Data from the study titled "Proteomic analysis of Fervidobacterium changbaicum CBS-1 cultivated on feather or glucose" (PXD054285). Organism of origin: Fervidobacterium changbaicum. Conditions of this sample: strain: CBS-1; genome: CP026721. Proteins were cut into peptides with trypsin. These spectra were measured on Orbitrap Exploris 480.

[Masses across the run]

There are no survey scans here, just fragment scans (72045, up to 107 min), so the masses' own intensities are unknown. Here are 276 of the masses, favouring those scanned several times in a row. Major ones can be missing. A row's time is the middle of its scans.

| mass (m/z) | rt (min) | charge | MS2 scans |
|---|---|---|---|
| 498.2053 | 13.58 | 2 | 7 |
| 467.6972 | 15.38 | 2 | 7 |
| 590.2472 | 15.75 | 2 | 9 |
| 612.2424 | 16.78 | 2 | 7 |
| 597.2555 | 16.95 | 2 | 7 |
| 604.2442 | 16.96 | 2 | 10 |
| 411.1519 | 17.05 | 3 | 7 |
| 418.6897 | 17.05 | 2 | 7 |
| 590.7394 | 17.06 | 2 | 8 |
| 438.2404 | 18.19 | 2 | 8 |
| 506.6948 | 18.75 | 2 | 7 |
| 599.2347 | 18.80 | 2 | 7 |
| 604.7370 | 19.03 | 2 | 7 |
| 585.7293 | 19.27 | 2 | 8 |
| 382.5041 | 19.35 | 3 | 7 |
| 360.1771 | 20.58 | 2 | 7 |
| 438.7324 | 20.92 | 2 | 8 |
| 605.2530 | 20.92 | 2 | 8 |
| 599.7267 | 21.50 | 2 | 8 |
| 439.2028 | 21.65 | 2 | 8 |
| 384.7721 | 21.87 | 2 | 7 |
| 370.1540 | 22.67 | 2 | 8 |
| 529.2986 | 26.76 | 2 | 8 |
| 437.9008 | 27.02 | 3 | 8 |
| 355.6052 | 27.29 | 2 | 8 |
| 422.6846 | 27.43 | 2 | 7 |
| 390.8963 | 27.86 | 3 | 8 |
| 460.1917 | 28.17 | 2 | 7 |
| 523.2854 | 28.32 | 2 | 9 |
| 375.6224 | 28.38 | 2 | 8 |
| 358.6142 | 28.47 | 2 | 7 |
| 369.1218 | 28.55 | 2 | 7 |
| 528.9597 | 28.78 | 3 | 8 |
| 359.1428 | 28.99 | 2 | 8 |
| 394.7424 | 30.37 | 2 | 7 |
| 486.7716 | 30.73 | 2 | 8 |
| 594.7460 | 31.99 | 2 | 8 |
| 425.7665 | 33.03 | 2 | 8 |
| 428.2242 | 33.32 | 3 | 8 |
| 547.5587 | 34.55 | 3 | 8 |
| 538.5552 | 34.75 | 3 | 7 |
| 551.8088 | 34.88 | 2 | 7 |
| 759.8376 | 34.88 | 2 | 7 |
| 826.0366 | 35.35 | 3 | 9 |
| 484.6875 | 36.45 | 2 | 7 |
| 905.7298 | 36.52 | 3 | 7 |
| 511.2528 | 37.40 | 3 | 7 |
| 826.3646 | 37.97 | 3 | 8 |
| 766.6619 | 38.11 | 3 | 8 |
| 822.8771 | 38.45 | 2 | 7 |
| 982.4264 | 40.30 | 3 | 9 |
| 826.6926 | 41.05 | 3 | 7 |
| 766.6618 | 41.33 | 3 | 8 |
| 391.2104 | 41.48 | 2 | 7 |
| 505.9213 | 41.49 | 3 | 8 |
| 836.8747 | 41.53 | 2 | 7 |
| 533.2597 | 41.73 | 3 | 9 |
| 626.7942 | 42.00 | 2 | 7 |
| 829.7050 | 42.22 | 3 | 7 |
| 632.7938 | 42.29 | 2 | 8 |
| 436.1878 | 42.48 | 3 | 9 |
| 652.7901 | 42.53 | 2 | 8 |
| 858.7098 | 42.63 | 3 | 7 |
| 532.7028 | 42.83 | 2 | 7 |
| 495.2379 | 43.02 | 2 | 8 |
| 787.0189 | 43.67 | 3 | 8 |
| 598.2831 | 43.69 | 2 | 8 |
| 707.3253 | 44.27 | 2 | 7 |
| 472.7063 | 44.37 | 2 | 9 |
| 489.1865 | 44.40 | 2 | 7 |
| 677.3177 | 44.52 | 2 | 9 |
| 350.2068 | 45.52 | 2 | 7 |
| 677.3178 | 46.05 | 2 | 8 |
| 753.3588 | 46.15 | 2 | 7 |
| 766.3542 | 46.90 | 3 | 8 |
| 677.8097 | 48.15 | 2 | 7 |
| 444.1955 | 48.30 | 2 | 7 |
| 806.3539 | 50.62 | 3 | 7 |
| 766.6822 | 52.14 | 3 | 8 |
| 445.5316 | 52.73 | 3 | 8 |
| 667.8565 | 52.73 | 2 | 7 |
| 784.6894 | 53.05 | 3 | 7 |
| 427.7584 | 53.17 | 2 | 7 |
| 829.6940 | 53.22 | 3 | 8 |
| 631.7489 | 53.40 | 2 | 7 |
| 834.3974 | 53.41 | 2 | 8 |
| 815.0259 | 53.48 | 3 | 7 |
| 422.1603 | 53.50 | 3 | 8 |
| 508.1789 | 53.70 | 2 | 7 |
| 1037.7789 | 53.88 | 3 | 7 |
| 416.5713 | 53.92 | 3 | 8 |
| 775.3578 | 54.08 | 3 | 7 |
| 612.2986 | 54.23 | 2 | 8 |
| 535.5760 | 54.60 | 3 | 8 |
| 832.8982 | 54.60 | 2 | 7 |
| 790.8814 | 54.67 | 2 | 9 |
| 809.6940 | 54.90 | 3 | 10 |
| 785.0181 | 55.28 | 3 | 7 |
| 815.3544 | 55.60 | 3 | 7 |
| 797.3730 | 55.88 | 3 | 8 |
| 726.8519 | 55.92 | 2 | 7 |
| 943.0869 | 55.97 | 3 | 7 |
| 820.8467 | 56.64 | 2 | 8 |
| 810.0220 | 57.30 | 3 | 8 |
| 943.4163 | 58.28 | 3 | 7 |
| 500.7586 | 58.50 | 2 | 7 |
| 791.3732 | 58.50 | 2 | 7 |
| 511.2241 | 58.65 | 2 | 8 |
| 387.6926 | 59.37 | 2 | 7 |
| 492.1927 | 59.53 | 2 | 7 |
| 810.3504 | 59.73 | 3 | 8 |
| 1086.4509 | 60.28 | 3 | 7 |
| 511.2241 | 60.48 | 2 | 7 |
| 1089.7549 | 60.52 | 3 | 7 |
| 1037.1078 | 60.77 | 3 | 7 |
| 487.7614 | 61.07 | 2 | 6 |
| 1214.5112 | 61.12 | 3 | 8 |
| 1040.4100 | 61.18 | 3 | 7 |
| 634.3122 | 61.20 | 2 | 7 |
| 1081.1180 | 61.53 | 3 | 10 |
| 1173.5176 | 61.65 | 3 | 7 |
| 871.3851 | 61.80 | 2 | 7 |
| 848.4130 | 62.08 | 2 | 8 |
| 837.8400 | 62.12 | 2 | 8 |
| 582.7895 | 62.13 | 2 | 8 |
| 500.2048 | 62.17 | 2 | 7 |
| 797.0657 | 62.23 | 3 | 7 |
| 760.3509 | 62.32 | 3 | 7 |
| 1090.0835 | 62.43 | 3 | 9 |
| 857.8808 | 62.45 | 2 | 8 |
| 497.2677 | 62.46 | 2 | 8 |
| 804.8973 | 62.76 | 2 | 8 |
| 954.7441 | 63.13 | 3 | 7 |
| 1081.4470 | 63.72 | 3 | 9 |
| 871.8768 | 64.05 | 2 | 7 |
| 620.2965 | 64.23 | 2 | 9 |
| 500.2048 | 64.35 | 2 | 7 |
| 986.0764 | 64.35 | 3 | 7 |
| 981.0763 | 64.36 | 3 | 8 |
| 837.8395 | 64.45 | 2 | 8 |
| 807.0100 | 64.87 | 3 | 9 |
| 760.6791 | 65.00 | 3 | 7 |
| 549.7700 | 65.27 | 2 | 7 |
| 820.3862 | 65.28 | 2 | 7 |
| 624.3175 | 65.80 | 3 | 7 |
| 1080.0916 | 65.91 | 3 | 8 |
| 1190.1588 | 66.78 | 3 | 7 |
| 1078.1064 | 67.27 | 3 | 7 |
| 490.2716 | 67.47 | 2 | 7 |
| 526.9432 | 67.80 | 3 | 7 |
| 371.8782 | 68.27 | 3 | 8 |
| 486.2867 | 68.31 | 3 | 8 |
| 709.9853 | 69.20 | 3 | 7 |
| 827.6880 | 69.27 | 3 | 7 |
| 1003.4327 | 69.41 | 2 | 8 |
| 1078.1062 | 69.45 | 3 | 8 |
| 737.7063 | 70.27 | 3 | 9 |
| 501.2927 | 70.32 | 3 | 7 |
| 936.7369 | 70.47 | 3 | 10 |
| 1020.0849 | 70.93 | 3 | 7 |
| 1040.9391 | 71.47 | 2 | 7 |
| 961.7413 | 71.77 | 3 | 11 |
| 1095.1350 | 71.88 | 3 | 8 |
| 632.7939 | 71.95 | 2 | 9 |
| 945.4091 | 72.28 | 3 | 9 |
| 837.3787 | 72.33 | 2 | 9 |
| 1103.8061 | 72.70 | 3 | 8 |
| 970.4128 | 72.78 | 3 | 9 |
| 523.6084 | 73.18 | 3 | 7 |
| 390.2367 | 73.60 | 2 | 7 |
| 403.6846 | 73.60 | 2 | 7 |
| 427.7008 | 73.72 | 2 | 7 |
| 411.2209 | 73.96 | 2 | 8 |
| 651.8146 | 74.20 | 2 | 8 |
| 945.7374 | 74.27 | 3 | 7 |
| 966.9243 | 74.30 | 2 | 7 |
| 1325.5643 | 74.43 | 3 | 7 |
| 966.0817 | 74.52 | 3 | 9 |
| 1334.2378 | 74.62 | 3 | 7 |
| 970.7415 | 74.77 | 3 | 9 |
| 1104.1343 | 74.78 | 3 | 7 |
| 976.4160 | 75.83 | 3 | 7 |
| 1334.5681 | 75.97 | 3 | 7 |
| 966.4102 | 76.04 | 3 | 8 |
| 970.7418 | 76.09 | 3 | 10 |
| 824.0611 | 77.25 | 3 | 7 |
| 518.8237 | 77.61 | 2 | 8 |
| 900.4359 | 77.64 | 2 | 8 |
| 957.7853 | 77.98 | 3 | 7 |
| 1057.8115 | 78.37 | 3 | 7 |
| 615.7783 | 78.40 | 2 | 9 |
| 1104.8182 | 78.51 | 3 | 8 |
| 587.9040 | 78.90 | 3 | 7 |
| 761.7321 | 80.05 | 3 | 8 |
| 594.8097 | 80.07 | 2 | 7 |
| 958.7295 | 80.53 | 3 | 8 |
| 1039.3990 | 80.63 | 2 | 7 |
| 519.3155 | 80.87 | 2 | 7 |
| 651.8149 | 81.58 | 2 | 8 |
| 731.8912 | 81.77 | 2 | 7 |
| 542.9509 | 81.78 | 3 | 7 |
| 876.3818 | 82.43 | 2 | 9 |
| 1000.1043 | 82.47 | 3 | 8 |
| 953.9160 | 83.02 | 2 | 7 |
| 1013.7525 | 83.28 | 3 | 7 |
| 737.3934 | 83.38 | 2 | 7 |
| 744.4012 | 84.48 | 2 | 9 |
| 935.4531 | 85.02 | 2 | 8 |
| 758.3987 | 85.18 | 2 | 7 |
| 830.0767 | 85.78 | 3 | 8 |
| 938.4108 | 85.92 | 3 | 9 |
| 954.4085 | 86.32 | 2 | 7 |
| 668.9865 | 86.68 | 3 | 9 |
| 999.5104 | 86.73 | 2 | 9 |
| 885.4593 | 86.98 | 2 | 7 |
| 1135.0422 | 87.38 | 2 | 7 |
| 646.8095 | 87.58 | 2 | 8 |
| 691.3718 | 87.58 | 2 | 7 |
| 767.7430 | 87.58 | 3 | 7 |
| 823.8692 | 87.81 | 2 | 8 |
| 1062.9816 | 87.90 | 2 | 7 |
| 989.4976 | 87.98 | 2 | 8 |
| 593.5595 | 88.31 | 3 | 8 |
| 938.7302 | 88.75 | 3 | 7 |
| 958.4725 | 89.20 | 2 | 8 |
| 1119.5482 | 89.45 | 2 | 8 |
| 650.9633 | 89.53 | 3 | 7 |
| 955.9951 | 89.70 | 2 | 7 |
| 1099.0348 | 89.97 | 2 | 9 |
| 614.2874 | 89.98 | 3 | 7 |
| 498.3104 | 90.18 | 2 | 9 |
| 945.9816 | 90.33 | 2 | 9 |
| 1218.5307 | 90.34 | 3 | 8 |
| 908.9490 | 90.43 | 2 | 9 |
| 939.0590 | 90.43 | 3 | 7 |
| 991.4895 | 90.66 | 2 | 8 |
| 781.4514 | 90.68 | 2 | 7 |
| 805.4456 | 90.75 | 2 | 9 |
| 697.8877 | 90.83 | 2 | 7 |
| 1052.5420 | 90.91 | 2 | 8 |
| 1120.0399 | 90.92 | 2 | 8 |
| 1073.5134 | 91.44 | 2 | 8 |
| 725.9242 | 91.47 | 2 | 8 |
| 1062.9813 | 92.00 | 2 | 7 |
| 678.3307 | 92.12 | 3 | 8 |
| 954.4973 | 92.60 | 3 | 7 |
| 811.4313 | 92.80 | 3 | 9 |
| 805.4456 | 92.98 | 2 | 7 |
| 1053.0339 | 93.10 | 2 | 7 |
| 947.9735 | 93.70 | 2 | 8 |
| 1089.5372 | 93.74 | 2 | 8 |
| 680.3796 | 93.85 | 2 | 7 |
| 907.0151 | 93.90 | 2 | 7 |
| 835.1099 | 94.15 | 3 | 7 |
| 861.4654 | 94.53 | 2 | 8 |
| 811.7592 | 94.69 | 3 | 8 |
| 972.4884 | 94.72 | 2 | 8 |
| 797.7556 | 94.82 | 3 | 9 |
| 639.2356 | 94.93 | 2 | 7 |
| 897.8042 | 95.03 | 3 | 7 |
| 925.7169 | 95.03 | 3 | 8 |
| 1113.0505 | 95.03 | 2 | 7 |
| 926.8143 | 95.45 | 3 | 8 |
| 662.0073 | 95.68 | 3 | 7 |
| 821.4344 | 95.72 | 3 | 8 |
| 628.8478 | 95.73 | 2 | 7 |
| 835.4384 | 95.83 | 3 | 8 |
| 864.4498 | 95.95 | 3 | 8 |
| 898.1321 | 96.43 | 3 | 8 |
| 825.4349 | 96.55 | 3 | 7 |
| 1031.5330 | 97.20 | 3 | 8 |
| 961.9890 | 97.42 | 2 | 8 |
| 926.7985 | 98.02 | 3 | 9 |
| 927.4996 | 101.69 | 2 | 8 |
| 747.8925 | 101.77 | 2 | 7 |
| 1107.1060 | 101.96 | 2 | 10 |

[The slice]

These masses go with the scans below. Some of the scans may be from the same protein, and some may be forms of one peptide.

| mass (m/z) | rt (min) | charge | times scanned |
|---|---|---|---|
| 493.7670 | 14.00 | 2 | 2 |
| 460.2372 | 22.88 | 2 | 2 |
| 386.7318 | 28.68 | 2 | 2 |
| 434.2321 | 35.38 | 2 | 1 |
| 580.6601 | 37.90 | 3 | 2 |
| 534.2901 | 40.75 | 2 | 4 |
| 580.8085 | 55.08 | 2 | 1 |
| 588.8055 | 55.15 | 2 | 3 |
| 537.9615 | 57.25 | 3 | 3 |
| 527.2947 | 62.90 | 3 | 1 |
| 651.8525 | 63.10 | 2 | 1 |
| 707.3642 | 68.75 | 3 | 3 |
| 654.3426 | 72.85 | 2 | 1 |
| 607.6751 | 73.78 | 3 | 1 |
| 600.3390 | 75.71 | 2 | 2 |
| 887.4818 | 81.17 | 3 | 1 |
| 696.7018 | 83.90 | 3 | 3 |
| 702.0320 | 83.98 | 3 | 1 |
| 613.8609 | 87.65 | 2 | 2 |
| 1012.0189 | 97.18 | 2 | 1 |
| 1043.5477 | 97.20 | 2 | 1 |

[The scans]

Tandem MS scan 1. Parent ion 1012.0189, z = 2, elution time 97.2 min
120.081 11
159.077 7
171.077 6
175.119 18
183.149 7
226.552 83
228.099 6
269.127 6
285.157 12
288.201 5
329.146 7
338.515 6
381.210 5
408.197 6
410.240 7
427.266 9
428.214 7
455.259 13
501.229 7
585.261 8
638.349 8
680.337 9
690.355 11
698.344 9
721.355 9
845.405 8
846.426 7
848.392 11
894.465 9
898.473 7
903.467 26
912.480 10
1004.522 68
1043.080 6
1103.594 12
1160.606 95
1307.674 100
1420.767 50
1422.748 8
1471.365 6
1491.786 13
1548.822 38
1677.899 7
Match: GTSTGAGALFGVTGGVMEAALR, probability 0.99
Annotation: 120.08 = imm(F); 159.08 = b2+; 175.12 = y1+; 228.10 = b3-H2O+; 288.20 = y2+; 329.15 = b4-H2O+; 585.26 = b8-H2O+; 690.36 = y6+; 698.34 = b9-H2O+; 845.41 = b10-H2O+; 903.47 = y9+; 1004.52 = y10+; 1103.59 = y11+; 1160.61 = y12+; 1307.67 = y13+; 1420.77 = y14+; 1491.79 = y15+; 1548.82 = y16+

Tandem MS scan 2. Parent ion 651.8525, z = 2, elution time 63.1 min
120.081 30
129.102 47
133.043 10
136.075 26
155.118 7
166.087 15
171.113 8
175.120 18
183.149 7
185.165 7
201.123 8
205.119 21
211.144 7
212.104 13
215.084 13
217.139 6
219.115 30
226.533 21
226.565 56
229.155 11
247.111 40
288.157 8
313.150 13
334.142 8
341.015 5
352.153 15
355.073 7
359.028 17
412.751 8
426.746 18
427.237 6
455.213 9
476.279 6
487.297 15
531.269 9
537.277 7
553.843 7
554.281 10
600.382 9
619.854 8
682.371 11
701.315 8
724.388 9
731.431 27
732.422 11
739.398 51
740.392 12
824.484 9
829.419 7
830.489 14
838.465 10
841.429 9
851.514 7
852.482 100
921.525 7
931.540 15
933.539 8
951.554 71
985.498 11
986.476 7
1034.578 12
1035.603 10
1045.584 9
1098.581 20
Match: IGVKPEDIVM(ox)VS, probability 0.70; none of these, probability 0.30
Annotation: 171.11 = b2+; 205.12 = y2+; 288.16 = y3-CH4SO+; 334.14 = y3-H2O+; 352.15 = y3+; 426.75 = b8++; 455.21 = int PEDI; 476.28 = b9++; 554.28 = int PEDIV; 619.85 = parent-CH4SO++; 701.32 = int PEDIVM(ox); 739.40 = b7+; 824.48 = a8+; 841.43 = y8-CH4SO+; 852.48 = b8+; 933.54 = b9-H2O+; 951.55 = b9+; 1098.58 = b10+

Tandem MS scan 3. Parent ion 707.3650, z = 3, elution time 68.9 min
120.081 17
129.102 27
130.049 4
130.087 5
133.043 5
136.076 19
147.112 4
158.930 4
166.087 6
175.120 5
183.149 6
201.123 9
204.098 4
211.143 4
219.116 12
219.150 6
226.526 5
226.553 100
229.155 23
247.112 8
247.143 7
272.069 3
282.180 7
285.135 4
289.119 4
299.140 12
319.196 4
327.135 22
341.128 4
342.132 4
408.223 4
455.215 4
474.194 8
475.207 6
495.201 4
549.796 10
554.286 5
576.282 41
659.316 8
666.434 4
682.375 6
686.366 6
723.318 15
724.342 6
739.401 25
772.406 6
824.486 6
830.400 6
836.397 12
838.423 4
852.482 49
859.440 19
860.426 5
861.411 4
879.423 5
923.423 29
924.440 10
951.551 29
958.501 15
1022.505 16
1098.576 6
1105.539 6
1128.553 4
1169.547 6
Match: IGVKPEDIVM(ox)VSIM(ox)PC(cam)TAK, probability 0.99
Annotation: 129.10 = y1-H2O+; 130.09 = y1-NH3+; 133.04 = imm(C(cam)); 147.11 = y1+; 201.12 = y2-NH3+; 319.20 = y3+; 342.13 = int PED; 455.22 = int PEDI; 549.80 = b10++; 576.28 = y5+; 659.32 = y6-CH4SO+; 723.32 = y6+; 739.40 = b7+; 772.41 = y7-CH4SO+; 824.49 = a8+; 836.40 = y7+; 852.48 = b8+; 923.42 = y8+; 951.55 = b9+; 958.50 = y9-CH4SO+; 1022.51 = y9+; 1098.58 = b10+; 1105.54 = y10-CH4SO+; 1169.55 = y10+

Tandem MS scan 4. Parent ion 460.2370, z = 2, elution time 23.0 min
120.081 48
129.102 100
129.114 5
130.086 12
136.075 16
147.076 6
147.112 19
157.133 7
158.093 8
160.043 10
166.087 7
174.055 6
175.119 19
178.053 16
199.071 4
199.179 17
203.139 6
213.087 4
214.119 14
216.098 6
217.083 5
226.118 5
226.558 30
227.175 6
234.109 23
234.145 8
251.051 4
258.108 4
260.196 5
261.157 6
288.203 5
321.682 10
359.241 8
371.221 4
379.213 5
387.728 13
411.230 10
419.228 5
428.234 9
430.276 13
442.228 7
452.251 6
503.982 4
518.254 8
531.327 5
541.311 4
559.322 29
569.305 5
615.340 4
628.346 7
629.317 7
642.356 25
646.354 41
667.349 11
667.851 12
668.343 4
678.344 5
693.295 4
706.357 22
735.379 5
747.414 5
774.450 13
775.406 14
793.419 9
Match: GGVM(ox)EAALR, probability 0.99
Annotation: 129.11 = imm(R); 158.09 = y1-NH3+; 175.12 = y1+; 214.12 = b3+; 288.20 = y2+; 359.24 = y3+; 430.28 = y4+; 541.31 = y5-H2O+; 559.32 = y5+; 642.36 = y6-CH4SO+; 706.36 = y6+

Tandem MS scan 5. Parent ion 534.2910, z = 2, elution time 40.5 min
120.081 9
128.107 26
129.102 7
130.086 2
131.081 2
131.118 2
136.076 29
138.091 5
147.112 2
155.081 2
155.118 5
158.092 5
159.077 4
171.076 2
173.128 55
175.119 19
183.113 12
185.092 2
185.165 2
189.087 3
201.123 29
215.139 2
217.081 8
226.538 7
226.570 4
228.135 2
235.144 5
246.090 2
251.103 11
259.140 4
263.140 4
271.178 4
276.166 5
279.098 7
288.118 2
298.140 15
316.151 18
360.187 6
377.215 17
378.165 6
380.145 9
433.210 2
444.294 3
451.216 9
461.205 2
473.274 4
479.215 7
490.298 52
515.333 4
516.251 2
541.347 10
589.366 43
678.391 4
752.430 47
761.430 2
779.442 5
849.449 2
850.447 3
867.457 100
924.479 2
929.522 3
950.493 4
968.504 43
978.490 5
Match: VTDYVITTR, probability 0.99
Annotation: 136.08 = imm(Y); 158.09 = y1-NH3+; 173.13 = a2+; 175.12 = y1+; 183.11 = b2-H2O+; 189.09 = int TD-CO; 201.12 = b2+; 215.14 = int IT; 217.08 = int TD; 235.14 = int YV-CO; 251.10 = int DY-CO; 259.14 = y2-NH3+; 263.14 = int YV; 276.17 = y2+; 279.10 = int DY; 298.14 = b3-H2O+; 316.15 = b3+; 360.19 = y3-NH3+; 377.22 = y3+; 378.17 = int DYV; 380.15 = int TDY; 451.22 = a4+; 461.21 = b4-H2O+; 473.27 = y4-NH3+; 479.22 = b4+; 490.30 = y4+; 589.37 = y5+; 752.43 = y6+; 849.45 = y7-H2O+; 867.46 = y7+; 950.49 = y8-H2O+; 968.50 = y8+

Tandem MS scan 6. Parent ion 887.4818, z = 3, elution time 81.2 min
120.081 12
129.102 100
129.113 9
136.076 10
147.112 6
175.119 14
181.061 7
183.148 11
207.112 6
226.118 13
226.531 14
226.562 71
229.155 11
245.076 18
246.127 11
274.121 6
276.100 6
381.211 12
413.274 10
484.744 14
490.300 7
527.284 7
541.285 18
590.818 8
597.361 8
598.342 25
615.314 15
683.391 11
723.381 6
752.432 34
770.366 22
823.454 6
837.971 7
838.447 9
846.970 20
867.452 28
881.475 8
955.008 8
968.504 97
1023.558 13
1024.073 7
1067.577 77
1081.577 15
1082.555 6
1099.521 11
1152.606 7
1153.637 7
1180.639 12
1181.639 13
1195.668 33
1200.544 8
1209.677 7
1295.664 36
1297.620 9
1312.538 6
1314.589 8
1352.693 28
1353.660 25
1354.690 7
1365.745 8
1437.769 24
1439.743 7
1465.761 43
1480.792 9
Relative to scan 5, the neutral mass is about 1592.86 Da heavier. Recurring here: scan 5's y1+, y4+, y6+, y7+ and y8+.
Match: DEITRPQQLVDGIKVTDYVITTR, probability 0.99
Annotation: 129.11 = imm(R); 136.08 = imm(Y); 175.12 = y1+; 226.12 = int PQ; 245.08 = b2+; 484.74 = b8++; 490.30 = y4+; 541.29 = b9++; 590.82 = b10++; 598.34 = y10++; 615.31 = b5+; 683.39 = y12++; 752.43 = y6+; 837.97 = b15-H2O++; 838.45 = b15-NH3++; 846.97 = b15++; 867.45 = y7+; 881.48 = parent-H2O+++; 955.01 = b17++; 968.50 = y8+; 1023.56 = y18++; 1067.58 = y9+; 1081.58 = b9+; 1180.64 = b10+; 1181.64 = b10+ isotope; 1195.67 = y10+; 1295.66 = b11+; 1352.69 = b12+; 1437.77 = a13+; 1465.76 = b13+; 1480.79 = y13+

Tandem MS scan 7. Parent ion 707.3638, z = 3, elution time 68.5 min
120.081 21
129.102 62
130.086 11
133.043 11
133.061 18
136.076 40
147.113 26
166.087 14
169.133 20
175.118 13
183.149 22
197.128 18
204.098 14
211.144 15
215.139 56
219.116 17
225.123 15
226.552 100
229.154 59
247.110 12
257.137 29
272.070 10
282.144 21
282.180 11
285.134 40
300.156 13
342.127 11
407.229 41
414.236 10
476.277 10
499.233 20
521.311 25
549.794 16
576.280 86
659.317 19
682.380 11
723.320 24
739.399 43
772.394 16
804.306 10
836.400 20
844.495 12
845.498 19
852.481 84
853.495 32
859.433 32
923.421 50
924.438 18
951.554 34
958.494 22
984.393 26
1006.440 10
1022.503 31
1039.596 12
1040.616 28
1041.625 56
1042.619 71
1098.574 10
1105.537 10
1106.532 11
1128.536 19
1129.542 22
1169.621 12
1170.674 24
Same precursor as scan 3 and at about the same time. The peaks in common include that scan's b10+, b10++, y1+, y5+, y6+, y7+, y8+ and y9+.
Match: IGVKPEDIVM(ox)VSIM(ox)PC(cam)TAK, probability 0.99
Annotation: 129.10 = y1-H2O+; 130.09 = y1-NH3+; 133.04 = imm(C(cam)); 147.11 = y1+; 342.13 = int PED; 476.28 = b9++; 549.79 = b10++; 576.28 = y5+; 659.32 = y6-CH4SO+; 723.32 = y6+; 739.40 = b7+; 836.40 = y7+; 852.48 = b8+; 859.43 = y8-CH4SO+; 923.42 = y8+; 951.55 = b9+; 1022.50 = y9+; 1098.57 = b10+; 1105.54 = y10-CH4SO+; 1106.53 = y10-CH4SO+ isotope

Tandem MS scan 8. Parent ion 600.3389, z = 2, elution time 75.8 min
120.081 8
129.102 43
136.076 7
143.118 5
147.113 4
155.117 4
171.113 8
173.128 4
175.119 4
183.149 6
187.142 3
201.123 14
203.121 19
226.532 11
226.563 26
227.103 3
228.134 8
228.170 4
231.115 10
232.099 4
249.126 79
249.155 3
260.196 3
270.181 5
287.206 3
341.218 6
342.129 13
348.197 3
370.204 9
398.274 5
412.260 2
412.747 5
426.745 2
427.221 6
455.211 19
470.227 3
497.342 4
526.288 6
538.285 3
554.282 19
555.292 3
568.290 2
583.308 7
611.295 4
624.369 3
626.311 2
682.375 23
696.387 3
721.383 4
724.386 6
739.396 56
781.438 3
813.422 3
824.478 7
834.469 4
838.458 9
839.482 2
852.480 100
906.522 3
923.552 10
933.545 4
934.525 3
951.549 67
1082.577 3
Against scan 7, this peptide measures about 920.41 Da lighter. Recurring here: that scan's b7+, b8+ and b9+.
Match: IGVKPEDIVMV, probability 0.99
Annotation: 143.12 = a2+; 171.11 = b2+; 227.10 = int PE; 228.17 = int VK; 231.12 = y2-H2O+; 249.13 = y2+; 270.18 = b3+; 342.13 = int PED; 348.20 = y3+; 370.20 = b7++; 398.27 = b4+; 426.75 = b8++; 455.21 = int PEDI; 470.23 = int KPED; 554.28 = int PEDIV; 624.37 = b6+; 721.38 = b7-H2O+; 739.40 = b7+; 834.47 = b8-H2O+; 852.48 = b8+; 923.55 = a9+; 933.55 = b9-H2O+; 934.53 = b9-NH3+; 951.55 = b9+; 1082.58 = b10+

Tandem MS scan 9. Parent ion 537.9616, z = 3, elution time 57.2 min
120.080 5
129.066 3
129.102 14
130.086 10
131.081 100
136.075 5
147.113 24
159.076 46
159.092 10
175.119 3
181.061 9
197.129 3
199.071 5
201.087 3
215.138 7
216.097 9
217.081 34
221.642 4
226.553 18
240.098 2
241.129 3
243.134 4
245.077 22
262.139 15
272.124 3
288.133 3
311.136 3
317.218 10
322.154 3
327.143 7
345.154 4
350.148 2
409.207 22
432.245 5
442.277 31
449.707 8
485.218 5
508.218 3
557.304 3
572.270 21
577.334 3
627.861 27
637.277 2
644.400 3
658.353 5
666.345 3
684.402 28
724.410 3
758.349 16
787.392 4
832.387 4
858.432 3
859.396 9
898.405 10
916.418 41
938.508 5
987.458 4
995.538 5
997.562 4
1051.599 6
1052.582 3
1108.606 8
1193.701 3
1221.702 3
Match: DEITRPQQLVDGIK, probability 0.99
Annotation: 129.10 = y1-H2O+; 130.09 = y1-NH3+; 147.11 = y1+; 217.08 = a2+; 245.08 = b2+; 272.12 = int VDG; 317.22 = y3+; 432.25 = y4+; 577.33 = y10++; 627.86 = y11++; 644.40 = y6+; 684.40 = y12++; 997.56 = y9+

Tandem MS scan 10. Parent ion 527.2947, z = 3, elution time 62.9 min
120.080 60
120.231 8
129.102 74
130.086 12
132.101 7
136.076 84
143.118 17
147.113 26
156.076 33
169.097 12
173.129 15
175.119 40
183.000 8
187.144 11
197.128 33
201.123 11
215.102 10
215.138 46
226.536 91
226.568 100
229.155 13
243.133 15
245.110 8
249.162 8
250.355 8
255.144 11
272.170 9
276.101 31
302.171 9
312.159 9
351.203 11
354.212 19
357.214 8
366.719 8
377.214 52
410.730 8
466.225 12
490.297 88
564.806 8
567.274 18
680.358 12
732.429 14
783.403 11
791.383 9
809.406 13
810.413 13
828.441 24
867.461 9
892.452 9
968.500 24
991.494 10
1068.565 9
Relative to scan 5, this peptide measures about 512.29 Da heavier. The peaks in common include that scan's y1+, y3+, y4+, y7+ and y8+. Shifted by that mass: scan 5's b3+ to 828.44 (b8+ here), b4+ to 991.49 (b9+ here).
Match: VDGIKVTDYVITTR, probability 0.99
Annotation: 136.08 = imm(Y); 175.12 = y1+; 215.10 = b2+; 357.21 = b7++; 377.21 = y3+; 490.30 = y4+; 828.44 = b8+; 867.46 = y7+; 968.50 = y8+; 991.49 = b9+

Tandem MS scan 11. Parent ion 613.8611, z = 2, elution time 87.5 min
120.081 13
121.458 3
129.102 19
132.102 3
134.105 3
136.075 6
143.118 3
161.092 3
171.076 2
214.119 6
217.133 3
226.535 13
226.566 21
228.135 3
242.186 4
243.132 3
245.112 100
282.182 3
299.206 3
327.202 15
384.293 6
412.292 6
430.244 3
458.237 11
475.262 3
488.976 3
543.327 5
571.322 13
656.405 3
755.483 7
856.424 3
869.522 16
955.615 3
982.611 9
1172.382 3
Match: LKGIPFVNLPE, probability 0.99
Annotation: 120.08 = imm(F); 214.12 = int VN; 228.14 = int NL; 242.19 = b2+; 245.11 = y2+; 282.18 = b3-NH3+; 299.21 = b3+; 327.20 = int VNL; 384.29 = a4+; 412.29 = b4+; 458.24 = int PFVN; 571.32 = int PFVNL; 656.41 = b6+; 755.48 = b7+; 869.52 = b8+; 982.61 = b9+

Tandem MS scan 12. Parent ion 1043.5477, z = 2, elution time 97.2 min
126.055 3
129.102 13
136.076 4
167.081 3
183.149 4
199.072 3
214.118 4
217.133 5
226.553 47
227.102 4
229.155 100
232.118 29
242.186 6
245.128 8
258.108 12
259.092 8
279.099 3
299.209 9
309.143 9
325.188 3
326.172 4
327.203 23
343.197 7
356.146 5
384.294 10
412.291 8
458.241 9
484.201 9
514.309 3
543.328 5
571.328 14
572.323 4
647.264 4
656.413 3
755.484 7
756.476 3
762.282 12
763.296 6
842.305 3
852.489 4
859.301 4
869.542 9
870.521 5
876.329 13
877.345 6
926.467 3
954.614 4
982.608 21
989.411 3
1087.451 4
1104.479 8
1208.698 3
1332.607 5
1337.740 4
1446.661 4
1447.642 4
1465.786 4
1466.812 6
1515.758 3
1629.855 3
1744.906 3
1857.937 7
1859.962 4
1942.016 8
Relative to scan 11, the neutral mass is about 859.37 Da heavier. Shared peaks include scan 11's b2+, b3+, b4+, b6+, b7+ and b9+. Shifted by that mass: scan 11's y2+ to 1104.48 (y9+ here).
Match: LKGIPFVNLPEEQYDNPL, probability 0.99
Annotation: 136.08 = imm(Y); 229.16 = y2+; 242.19 = b2+; 299.21 = b3+; 325.19 = y3-H2O+; 326.17 = y3-NH3+; 327.20 = int VNL; 343.20 = y3+; 356.15 = int PEE; 384.29 = a4+; 412.29 = b4+; 458.24 = int PFVN; 484.20 = int PEEQ; 571.33 = int PFVNL; 647.26 = int PEEQY; 656.41 = b6+; 755.48 = b7+; 852.49 = b8-NH3+; 954.61 = a9+; 982.61 = b9+; 989.41 = y8-H2O+; 1087.45 = y9-NH3+; 1104.48 = y9+; 1208.70 = b11+; 1337.74 = b12+; 1465.79 = b13+; 1857.94 = b16+

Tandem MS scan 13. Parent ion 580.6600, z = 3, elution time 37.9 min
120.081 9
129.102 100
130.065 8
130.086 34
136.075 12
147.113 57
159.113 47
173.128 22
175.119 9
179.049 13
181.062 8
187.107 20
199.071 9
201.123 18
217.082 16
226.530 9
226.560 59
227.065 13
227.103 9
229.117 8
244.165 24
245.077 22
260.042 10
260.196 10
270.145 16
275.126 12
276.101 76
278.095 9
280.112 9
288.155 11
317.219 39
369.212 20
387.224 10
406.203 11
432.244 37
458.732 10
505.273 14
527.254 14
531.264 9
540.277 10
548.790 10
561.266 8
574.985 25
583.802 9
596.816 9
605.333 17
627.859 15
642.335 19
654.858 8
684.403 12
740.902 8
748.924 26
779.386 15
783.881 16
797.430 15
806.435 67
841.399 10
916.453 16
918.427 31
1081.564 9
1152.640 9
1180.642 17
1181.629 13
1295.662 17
Compared with scan 9, this peptide measures about 128.10 Da heavier. The peaks in common include scan 9's y1+, y3+, y4+, y11++ and y12++.
Match: KDEITRPQQLVDGIK, probability 0.99
Annotation: 129.10 = y1-H2O+; 130.09 = y1-NH3+; 147.11 = y1+; 159.11 = y3++; 227.10 = b2-NH3+; 260.20 = y2+; 317.22 = y3+; 432.24 = y4+; 540.28 = b9-NH3++; 548.79 = b9++; 574.99 = parent-NH3+++; 596.82 = b10-NH3++; 605.33 = b10++; 627.86 = y11++; 654.86 = b11++; 684.40 = y12++; 748.92 = y13++; 797.43 = b14++; 806.44 = y14++

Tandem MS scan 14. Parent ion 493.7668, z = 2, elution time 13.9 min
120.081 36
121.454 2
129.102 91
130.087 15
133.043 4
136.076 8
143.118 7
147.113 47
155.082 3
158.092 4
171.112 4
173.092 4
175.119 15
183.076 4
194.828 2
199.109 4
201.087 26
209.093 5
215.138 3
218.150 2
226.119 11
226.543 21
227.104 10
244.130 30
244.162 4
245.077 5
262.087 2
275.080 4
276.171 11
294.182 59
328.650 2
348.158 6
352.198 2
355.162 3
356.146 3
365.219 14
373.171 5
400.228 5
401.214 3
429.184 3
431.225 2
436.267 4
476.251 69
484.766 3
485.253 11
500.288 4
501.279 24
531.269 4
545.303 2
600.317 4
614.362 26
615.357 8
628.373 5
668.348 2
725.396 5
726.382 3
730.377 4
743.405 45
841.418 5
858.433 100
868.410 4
Match: KDEITRPQ, probability 0.99
Annotation: 226.12 = b2-H2O+; 227.10 = b2-NH3+; 244.13 = b2+; 355.16 = b3-H2O+; 356.15 = b3-NH3+; 373.17 = b3+; 400.23 = y3+; 484.77 = parent-H2O++; 485.25 = parent-NH3++; 501.28 = y4+; 614.36 = y5+; 725.40 = b6-H2O+; 726.38 = b6-NH3+; 743.41 = b6+; 858.43 = y7+

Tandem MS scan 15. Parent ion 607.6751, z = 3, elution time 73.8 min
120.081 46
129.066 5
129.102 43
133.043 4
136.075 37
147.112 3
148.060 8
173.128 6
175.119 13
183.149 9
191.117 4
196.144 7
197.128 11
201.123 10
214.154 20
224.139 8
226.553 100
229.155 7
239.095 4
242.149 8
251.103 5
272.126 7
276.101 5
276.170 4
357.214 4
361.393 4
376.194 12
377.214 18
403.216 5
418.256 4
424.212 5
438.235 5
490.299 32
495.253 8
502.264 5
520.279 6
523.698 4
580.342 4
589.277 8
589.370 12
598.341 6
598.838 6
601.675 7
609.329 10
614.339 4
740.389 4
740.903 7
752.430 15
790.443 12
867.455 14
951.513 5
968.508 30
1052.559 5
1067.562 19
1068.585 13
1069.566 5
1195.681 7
Relative to scan 10, the neutral mass is about 241.14 Da heavier. Recurring here: that scan's y1+, y3+, y4+, y7+ and y8+.
Match: QLVDGIKVTDYVITTR, probability 0.99
Annotation: 136.08 = imm(Y); 173.13 = int VT-CO; 175.12 = y1+; 201.12 = int VT; 214.15 = a2+; 224.14 = b2-H2O+; 242.15 = b2+; 272.13 = int VDG; 276.17 = y2+; 377.21 = y3+; 418.26 = b8-H2O++; 438.24 = b4-H2O+; 490.30 = y4+; 495.25 = b5-H2O+; 589.37 = y5+; 598.34 = y10++; 598.84 = y10++ isotope; 601.68 = parent-H2O+++; 609.33 = b6-NH3+; 740.90 = y13++; 752.43 = y6+; 790.44 = y14++; 867.46 = y7+; 968.51 = y8+; 1052.56 = b10-NH3+; 1067.56 = y9+; 1195.68 = y10+

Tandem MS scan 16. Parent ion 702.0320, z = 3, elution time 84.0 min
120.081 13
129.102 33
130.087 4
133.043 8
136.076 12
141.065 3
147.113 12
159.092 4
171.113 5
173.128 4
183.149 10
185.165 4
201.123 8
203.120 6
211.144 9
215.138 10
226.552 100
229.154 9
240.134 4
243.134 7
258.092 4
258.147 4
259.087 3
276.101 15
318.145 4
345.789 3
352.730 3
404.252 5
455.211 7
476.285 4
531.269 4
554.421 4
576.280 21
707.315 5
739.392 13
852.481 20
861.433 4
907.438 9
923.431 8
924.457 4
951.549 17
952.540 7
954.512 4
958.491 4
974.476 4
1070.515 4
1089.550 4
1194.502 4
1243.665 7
Relative to scan 7, this peptide measures about 16.00 Da lighter. Recurring here: scan 7's b7+, b8+, b9+, y1+ and y5+. Shifted by that mass: that scan's y6+ to 707.32, y8+ to 907.44.
Match: IGVKPEDIVM(ox)VSIMPC(cam)TAK, probability 0.85; none of these, probability 0.15
Annotation: 129.10 = y1-H2O+; 130.09 = y1-NH3+; 133.04 = imm(C(cam)); 147.11 = y1+; 171.11 = b2+; 201.12 = y2-NH3+; 455.21 = int PEDI; 576.28 = y5+; 707.32 = y6+; 739.39 = b7+; 852.48 = b8+; 907.44 = y8+; 951.55 = b9+; 958.49 = y17-H2O++

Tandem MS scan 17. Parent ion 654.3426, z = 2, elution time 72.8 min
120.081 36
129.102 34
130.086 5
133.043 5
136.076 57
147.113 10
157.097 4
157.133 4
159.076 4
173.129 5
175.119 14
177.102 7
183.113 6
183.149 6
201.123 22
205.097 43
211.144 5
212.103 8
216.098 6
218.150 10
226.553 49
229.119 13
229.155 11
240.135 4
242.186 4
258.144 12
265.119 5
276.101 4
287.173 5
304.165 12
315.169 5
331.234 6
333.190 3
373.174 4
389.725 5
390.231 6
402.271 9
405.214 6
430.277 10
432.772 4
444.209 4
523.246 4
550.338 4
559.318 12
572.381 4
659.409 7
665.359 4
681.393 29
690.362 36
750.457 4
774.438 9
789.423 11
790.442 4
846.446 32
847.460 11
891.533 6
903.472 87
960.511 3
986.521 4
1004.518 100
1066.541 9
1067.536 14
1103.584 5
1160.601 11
Relative to scan 1, this peptide measures about 715.35 Da lighter. Shared peaks include scan 1's y1+, y6+, y9+, y10+, y11+ and y12+.
Match: FGVTGGVMEAALR, probability 0.99
Annotation: 120.08 = imm(F); 129.10 = int GV-CO; 157.10 = int GV; 159.08 = int TG; 173.13 = int VT-CO; 175.12 = y1+; 177.10 = a2+; 183.11 = int VT-H2O; 201.12 = int VT; 205.10 = b2+; 216.10 = int TGG; 240.14 = int GVT-H2O; 258.14 = int GVT; 304.17 = b3+; 315.17 = int GVTG; 405.21 = b4+; 430.28 = y4+; 559.32 = y5+; 690.36 = y6+; 789.42 = y7+; 846.45 = y8+; 903.47 = y9+; 986.52 = y10-H2O+; 1004.52 = y10+; 1103.58 = y11+; 1160.60 = y12+

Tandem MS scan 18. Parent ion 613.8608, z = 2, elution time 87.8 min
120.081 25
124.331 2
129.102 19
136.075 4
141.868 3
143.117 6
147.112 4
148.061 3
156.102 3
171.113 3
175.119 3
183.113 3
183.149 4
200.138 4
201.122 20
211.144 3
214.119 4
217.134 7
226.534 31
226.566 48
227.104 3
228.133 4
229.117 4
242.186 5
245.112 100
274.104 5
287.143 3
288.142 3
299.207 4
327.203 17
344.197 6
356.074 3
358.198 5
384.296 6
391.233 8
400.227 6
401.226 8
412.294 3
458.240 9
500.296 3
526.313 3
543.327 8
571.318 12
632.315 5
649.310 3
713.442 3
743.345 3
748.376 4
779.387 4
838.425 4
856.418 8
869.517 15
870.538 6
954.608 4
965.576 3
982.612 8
Same precursor as scan 11 and at about the same time. Shared peaks include that scan's b2+, b3+, b4+, b8+, b9+ and y2+.
Match: LKGIPFVNLPE, probability 0.99
Annotation: 120.08 = imm(F); 148.06 = y1+; 227.10 = y2-H2O+; 242.19 = b2+; 245.11 = y2+; 299.21 = b3+; 327.20 = int VNL; 344.20 = int PFV; 358.20 = y3+; 384.30 = a4+; 412.29 = b4+; 458.24 = int PFVN; 571.32 = y5+; 869.52 = b8+; 954.61 = a9+; 965.58 = b9-NH3+; 982.61 = b9+

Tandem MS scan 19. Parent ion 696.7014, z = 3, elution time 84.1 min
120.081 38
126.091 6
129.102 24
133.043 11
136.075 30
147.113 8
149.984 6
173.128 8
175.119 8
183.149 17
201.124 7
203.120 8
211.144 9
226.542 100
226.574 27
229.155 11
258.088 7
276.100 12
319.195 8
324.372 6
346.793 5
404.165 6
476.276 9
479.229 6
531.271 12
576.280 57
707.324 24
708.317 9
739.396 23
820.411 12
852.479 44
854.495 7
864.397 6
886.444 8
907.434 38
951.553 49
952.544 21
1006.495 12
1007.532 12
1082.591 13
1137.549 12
Against scan 16, this peptide measures about 15.99 Da lighter. Shared peaks include that scan's b7+, b8+, b9+, y1+, y5+, y6+ and y8+.
Match: IGVKPEDIVMVSIMPC(cam)TAK, probability 0.99
Annotation: 129.10 = y1-H2O+; 133.04 = imm(C(cam)); 147.11 = y1+; 201.12 = y2-NH3+; 258.09 = int PC(cam); 319.20 = y3+; 476.28 = b9++; 479.23 = y4+; 576.28 = y5+; 707.32 = y6+; 739.40 = b7+; 820.41 = y7+; 852.48 = b8+; 907.43 = y8+; 951.55 = b9+; 1006.50 = y9+; 1082.59 = b10+; 1137.55 = y10+

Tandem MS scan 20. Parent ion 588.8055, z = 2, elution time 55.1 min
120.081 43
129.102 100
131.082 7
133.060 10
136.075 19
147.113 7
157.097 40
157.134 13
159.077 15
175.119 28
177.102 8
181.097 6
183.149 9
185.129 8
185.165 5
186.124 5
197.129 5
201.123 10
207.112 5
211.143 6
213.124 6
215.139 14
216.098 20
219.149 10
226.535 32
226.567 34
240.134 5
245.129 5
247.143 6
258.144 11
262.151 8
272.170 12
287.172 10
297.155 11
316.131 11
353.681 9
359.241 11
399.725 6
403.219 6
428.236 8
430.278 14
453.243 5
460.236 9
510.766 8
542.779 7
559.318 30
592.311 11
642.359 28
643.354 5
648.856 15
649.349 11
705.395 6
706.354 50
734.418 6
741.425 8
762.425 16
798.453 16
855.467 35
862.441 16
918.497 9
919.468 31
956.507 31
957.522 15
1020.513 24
Compared with scan 4, this peptide measures about 257.14 Da heavier. The peaks in common include that scan's y1+, y3+, y4+, y5+ and y6+.
Match: GVTGGVM(ox)EAALR, probability 0.99
Annotation: 129.10 = a2+; 131.08 = int TG-CO; 157.10 = b2+; 157.13 = int AL-CO; 159.08 = int TG; 175.12 = y1+; 185.13 = int AL; 201.12 = int VT; 216.10 = int TGG; 240.13 = b3-H2O+; 258.14 = b3+; 297.16 = b4-H2O+; 353.68 = y6++; 359.24 = y3+; 403.22 = y7++; 428.24 = y9-CH4SO++; 430.28 = y4+; 453.24 = b6-H2O+; 460.24 = y9++; 510.77 = y10++; 559.32 = y5+; 642.36 = y6-CH4SO+; 706.35 = y6+; 741.43 = y7-CH4SO+; 855.47 = y9-CH4SO+; 862.44 = y8+; 919.47 = y9+; 1020.51 = y10+

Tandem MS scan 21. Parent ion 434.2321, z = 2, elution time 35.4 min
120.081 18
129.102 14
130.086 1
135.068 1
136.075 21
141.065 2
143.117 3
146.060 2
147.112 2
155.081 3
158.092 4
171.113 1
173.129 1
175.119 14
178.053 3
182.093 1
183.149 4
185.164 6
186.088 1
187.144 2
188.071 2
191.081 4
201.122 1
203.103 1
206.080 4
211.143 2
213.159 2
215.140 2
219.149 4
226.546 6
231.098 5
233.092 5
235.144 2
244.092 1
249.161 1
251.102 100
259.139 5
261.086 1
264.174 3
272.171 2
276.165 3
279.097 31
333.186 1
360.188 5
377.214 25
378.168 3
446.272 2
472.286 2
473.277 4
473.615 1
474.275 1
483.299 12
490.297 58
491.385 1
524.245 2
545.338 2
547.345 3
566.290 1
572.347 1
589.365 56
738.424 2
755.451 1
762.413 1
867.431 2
Relative to scan 5, the neutral mass is about 200.12 Da lighter. Shared peaks include that scan's y1+, y2+, y3+, y4+ and y5+. Moved by the same mass: scan 5's b4+ to 279.10 (b2+ here).
Match: DYVITTR, probability 0.98
Annotation: 136.08 = imm(Y); 158.09 = y1-NH3+; 175.12 = y1+; 185.16 = int VI-CO; 187.14 = int IT-CO; 203.10 = int TT; 213.16 = int VI; 215.14 = int IT; 251.10 = a2+; 259.14 = y2-NH3+; 261.09 = b2-H2O+; 276.17 = y2+; 279.10 = b2+; 360.19 = y3-NH3+; 377.21 = y3+; 378.17 = b3+; 472.29 = y4-H2O+; 490.30 = y4+; 589.37 = y5+

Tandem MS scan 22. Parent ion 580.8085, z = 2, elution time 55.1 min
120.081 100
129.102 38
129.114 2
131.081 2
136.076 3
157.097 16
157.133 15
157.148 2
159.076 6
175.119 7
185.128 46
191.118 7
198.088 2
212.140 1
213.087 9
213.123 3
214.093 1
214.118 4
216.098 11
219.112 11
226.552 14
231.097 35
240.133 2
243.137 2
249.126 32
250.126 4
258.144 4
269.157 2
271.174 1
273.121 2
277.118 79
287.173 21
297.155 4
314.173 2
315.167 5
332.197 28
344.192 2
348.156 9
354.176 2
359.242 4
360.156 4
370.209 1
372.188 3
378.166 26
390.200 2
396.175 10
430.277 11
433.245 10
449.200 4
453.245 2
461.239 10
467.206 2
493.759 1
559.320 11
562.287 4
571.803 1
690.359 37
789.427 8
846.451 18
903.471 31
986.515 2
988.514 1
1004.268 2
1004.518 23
Relative to scan 20, the neutral mass is about 15.99 Da lighter. The peaks in common include that scan's b2+, b3+, y1+, y3+, y4+ and y5+. Shifted by that mass: that scan's y6+ to 690.36, y8+ to 846.45, y9+ to 903.47, y10+ to 1004.52.
Match: GVTGGVMEAALR, probability 0.99
Annotation: 129.10 = a2+; 129.11 = imm(R); 157.10 = b2+; 175.12 = y1+; 198.09 = int TGG-H2O; 214.12 = int GGV; 216.10 = int TGG; 240.13 = b3-H2O+; 258.14 = b3+; 271.17 = y2-NH3+; 287.17 = a4+; 297.16 = b4-H2O+; 315.17 = b4+; 344.19 = a5+; 354.18 = b5-H2O+; 359.24 = y3+; 360.16 = int VME; 372.19 = b5+; 430.28 = y4+; 453.25 = b6-H2O+; 493.76 = y10-H2O++; 559.32 = y5+; 571.80 = parent-H2O++; 690.36 = y6+; 789.43 = y7+; 846.45 = y8+; 903.47 = y9+; 1004.52 = y10+

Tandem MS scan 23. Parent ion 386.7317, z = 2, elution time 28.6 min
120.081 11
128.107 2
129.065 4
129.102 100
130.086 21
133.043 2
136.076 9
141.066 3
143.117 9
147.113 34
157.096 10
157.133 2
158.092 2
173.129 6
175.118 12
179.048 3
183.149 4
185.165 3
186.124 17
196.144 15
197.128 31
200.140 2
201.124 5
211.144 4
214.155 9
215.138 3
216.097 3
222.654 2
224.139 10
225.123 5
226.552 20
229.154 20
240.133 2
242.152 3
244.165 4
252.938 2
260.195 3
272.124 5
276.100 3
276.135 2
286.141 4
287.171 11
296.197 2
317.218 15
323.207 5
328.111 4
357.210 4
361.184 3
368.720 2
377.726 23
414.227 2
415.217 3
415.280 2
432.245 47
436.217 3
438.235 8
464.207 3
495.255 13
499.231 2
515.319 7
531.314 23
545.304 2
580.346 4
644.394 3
Compared with scan 9, this peptide measures about 839.41 Da lighter. The peaks in common include scan 9's y1+, y3+, y4+ and y6+.
Match: QLVDGIK, probability 0.99
Annotation: 129.10 = y1-H2O+; 130.09 = y1-NH3+; 147.11 = y1+; 214.16 = a2+; 224.14 = b2-H2O+; 225.12 = b2-NH3+; 242.15 = b2+; 260.20 = y2+; 272.12 = int VDG; 286.14 = int DGI; 317.22 = y3+; 323.21 = b3-H2O+; 377.73 = parent-H2O++; 415.22 = y4-NH3+; 432.25 = y4+; 438.24 = b4-H2O+; 495.26 = b5-H2O+; 531.31 = y5+; 644.39 = y6+

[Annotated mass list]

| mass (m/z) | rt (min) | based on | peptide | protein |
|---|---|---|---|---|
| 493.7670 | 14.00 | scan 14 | KDEITRPQ | 4Fe-4S dicluster domain-containing protein (A0ABX5QU33) |
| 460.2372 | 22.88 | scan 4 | GGVM(ox)EAALR | 4Fe-4S dicluster domain-containing protein (A0ABX5QU33) |
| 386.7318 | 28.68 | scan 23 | QLVDGIK | 4Fe-4S dicluster domain-containing protein (A0ABX5QU33) |
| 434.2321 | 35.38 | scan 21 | DYVITTR | 4Fe-4S dicluster domain-containing protein (A0ABX5QU33) |
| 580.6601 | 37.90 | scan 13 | KDEITRPQQLVDGIK | 4Fe-4S dicluster domain-containing protein (A0ABX5QU33) |
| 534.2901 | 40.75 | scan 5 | VTDYVITTR | 4Fe-4S dicluster domain-containing protein (A0ABX5QU33) |
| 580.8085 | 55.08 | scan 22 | GVTGGVMEAALR | 4Fe-4S dicluster domain-containing protein (A0ABX5QU33) |
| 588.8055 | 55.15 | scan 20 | GVTGGVM(ox)EAALR | 4Fe-4S dicluster domain-containing protein (A0ABX5QU33) |
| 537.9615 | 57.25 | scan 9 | DEITRPQQLVDGIK | 4Fe-4S dicluster domain-containing protein (A0ABX5QU33) |
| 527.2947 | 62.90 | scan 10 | VDGIKVTDYVITTR | 4Fe-4S dicluster domain-containing protein (A0ABX5QU33) |
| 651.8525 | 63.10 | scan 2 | IGVKPEDIVM(ox)VS (uncertain) | 4Fe-4S dicluster domain-containing protein (A0ABX5QU33), if the peptide is right |
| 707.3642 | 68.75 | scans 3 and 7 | IGVKPEDIVM(ox)VSIM(ox)PC(cam)TAK | 4Fe-4S dicluster domain-containing protein (A0ABX5QU33) |
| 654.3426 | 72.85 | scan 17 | FGVTGGVMEAALR | 4Fe-4S dicluster domain-containing protein (A0ABX5QU33) |
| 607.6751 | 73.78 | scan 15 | QLVDGIKVTDYVITTR | 4Fe-4S dicluster domain-containing protein (A0ABX5QU33) |
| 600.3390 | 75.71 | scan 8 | IGVKPEDIVMV | 4Fe-4S dicluster domain-containing protein (A0ABX5QU33) |
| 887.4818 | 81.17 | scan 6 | DEITRPQQLVDGIKVTDYVITTR | 4Fe-4S dicluster domain-containing protein (A0ABX5QU33) |
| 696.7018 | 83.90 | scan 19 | IGVKPEDIVMVSIMPC(cam)TAK | 4Fe-4S dicluster domain-containing protein (A0ABX5QU33) |
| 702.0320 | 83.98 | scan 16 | IGVKPEDIVM(ox)VSIMPC(cam)TAK | 4Fe-4S dicluster domain-containing protein (A0ABX5QU33) |
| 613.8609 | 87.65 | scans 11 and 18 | LKGIPFVNLPE | 4Fe-4S dicluster domain-containing protein (A0ABX5QU33) |
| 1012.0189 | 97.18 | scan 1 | GTSTGAGALFGVTGGVMEAALR | 4Fe-4S dicluster domain-containing protein (A0ABX5QU33) |
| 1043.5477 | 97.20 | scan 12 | LKGIPFVNLPEEQYDNPL | 4Fe-4S dicluster domain-containing protein (A0ABX5QU33) |

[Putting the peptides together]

- Scans 1, 3, 4, 5, 6, 7, 8, 9, 10, 11, 12, 13, 14, 15, 16, 17, 18, 19, 20, 21, 22 and 23: 17 peptides of 4Fe-4S dicluster domain-containing protein (CBS1_09600, A0ABX5QU33). These scans cover residues 341-383 and 391-430 of its 588 residues. Scan 2 may belong here too.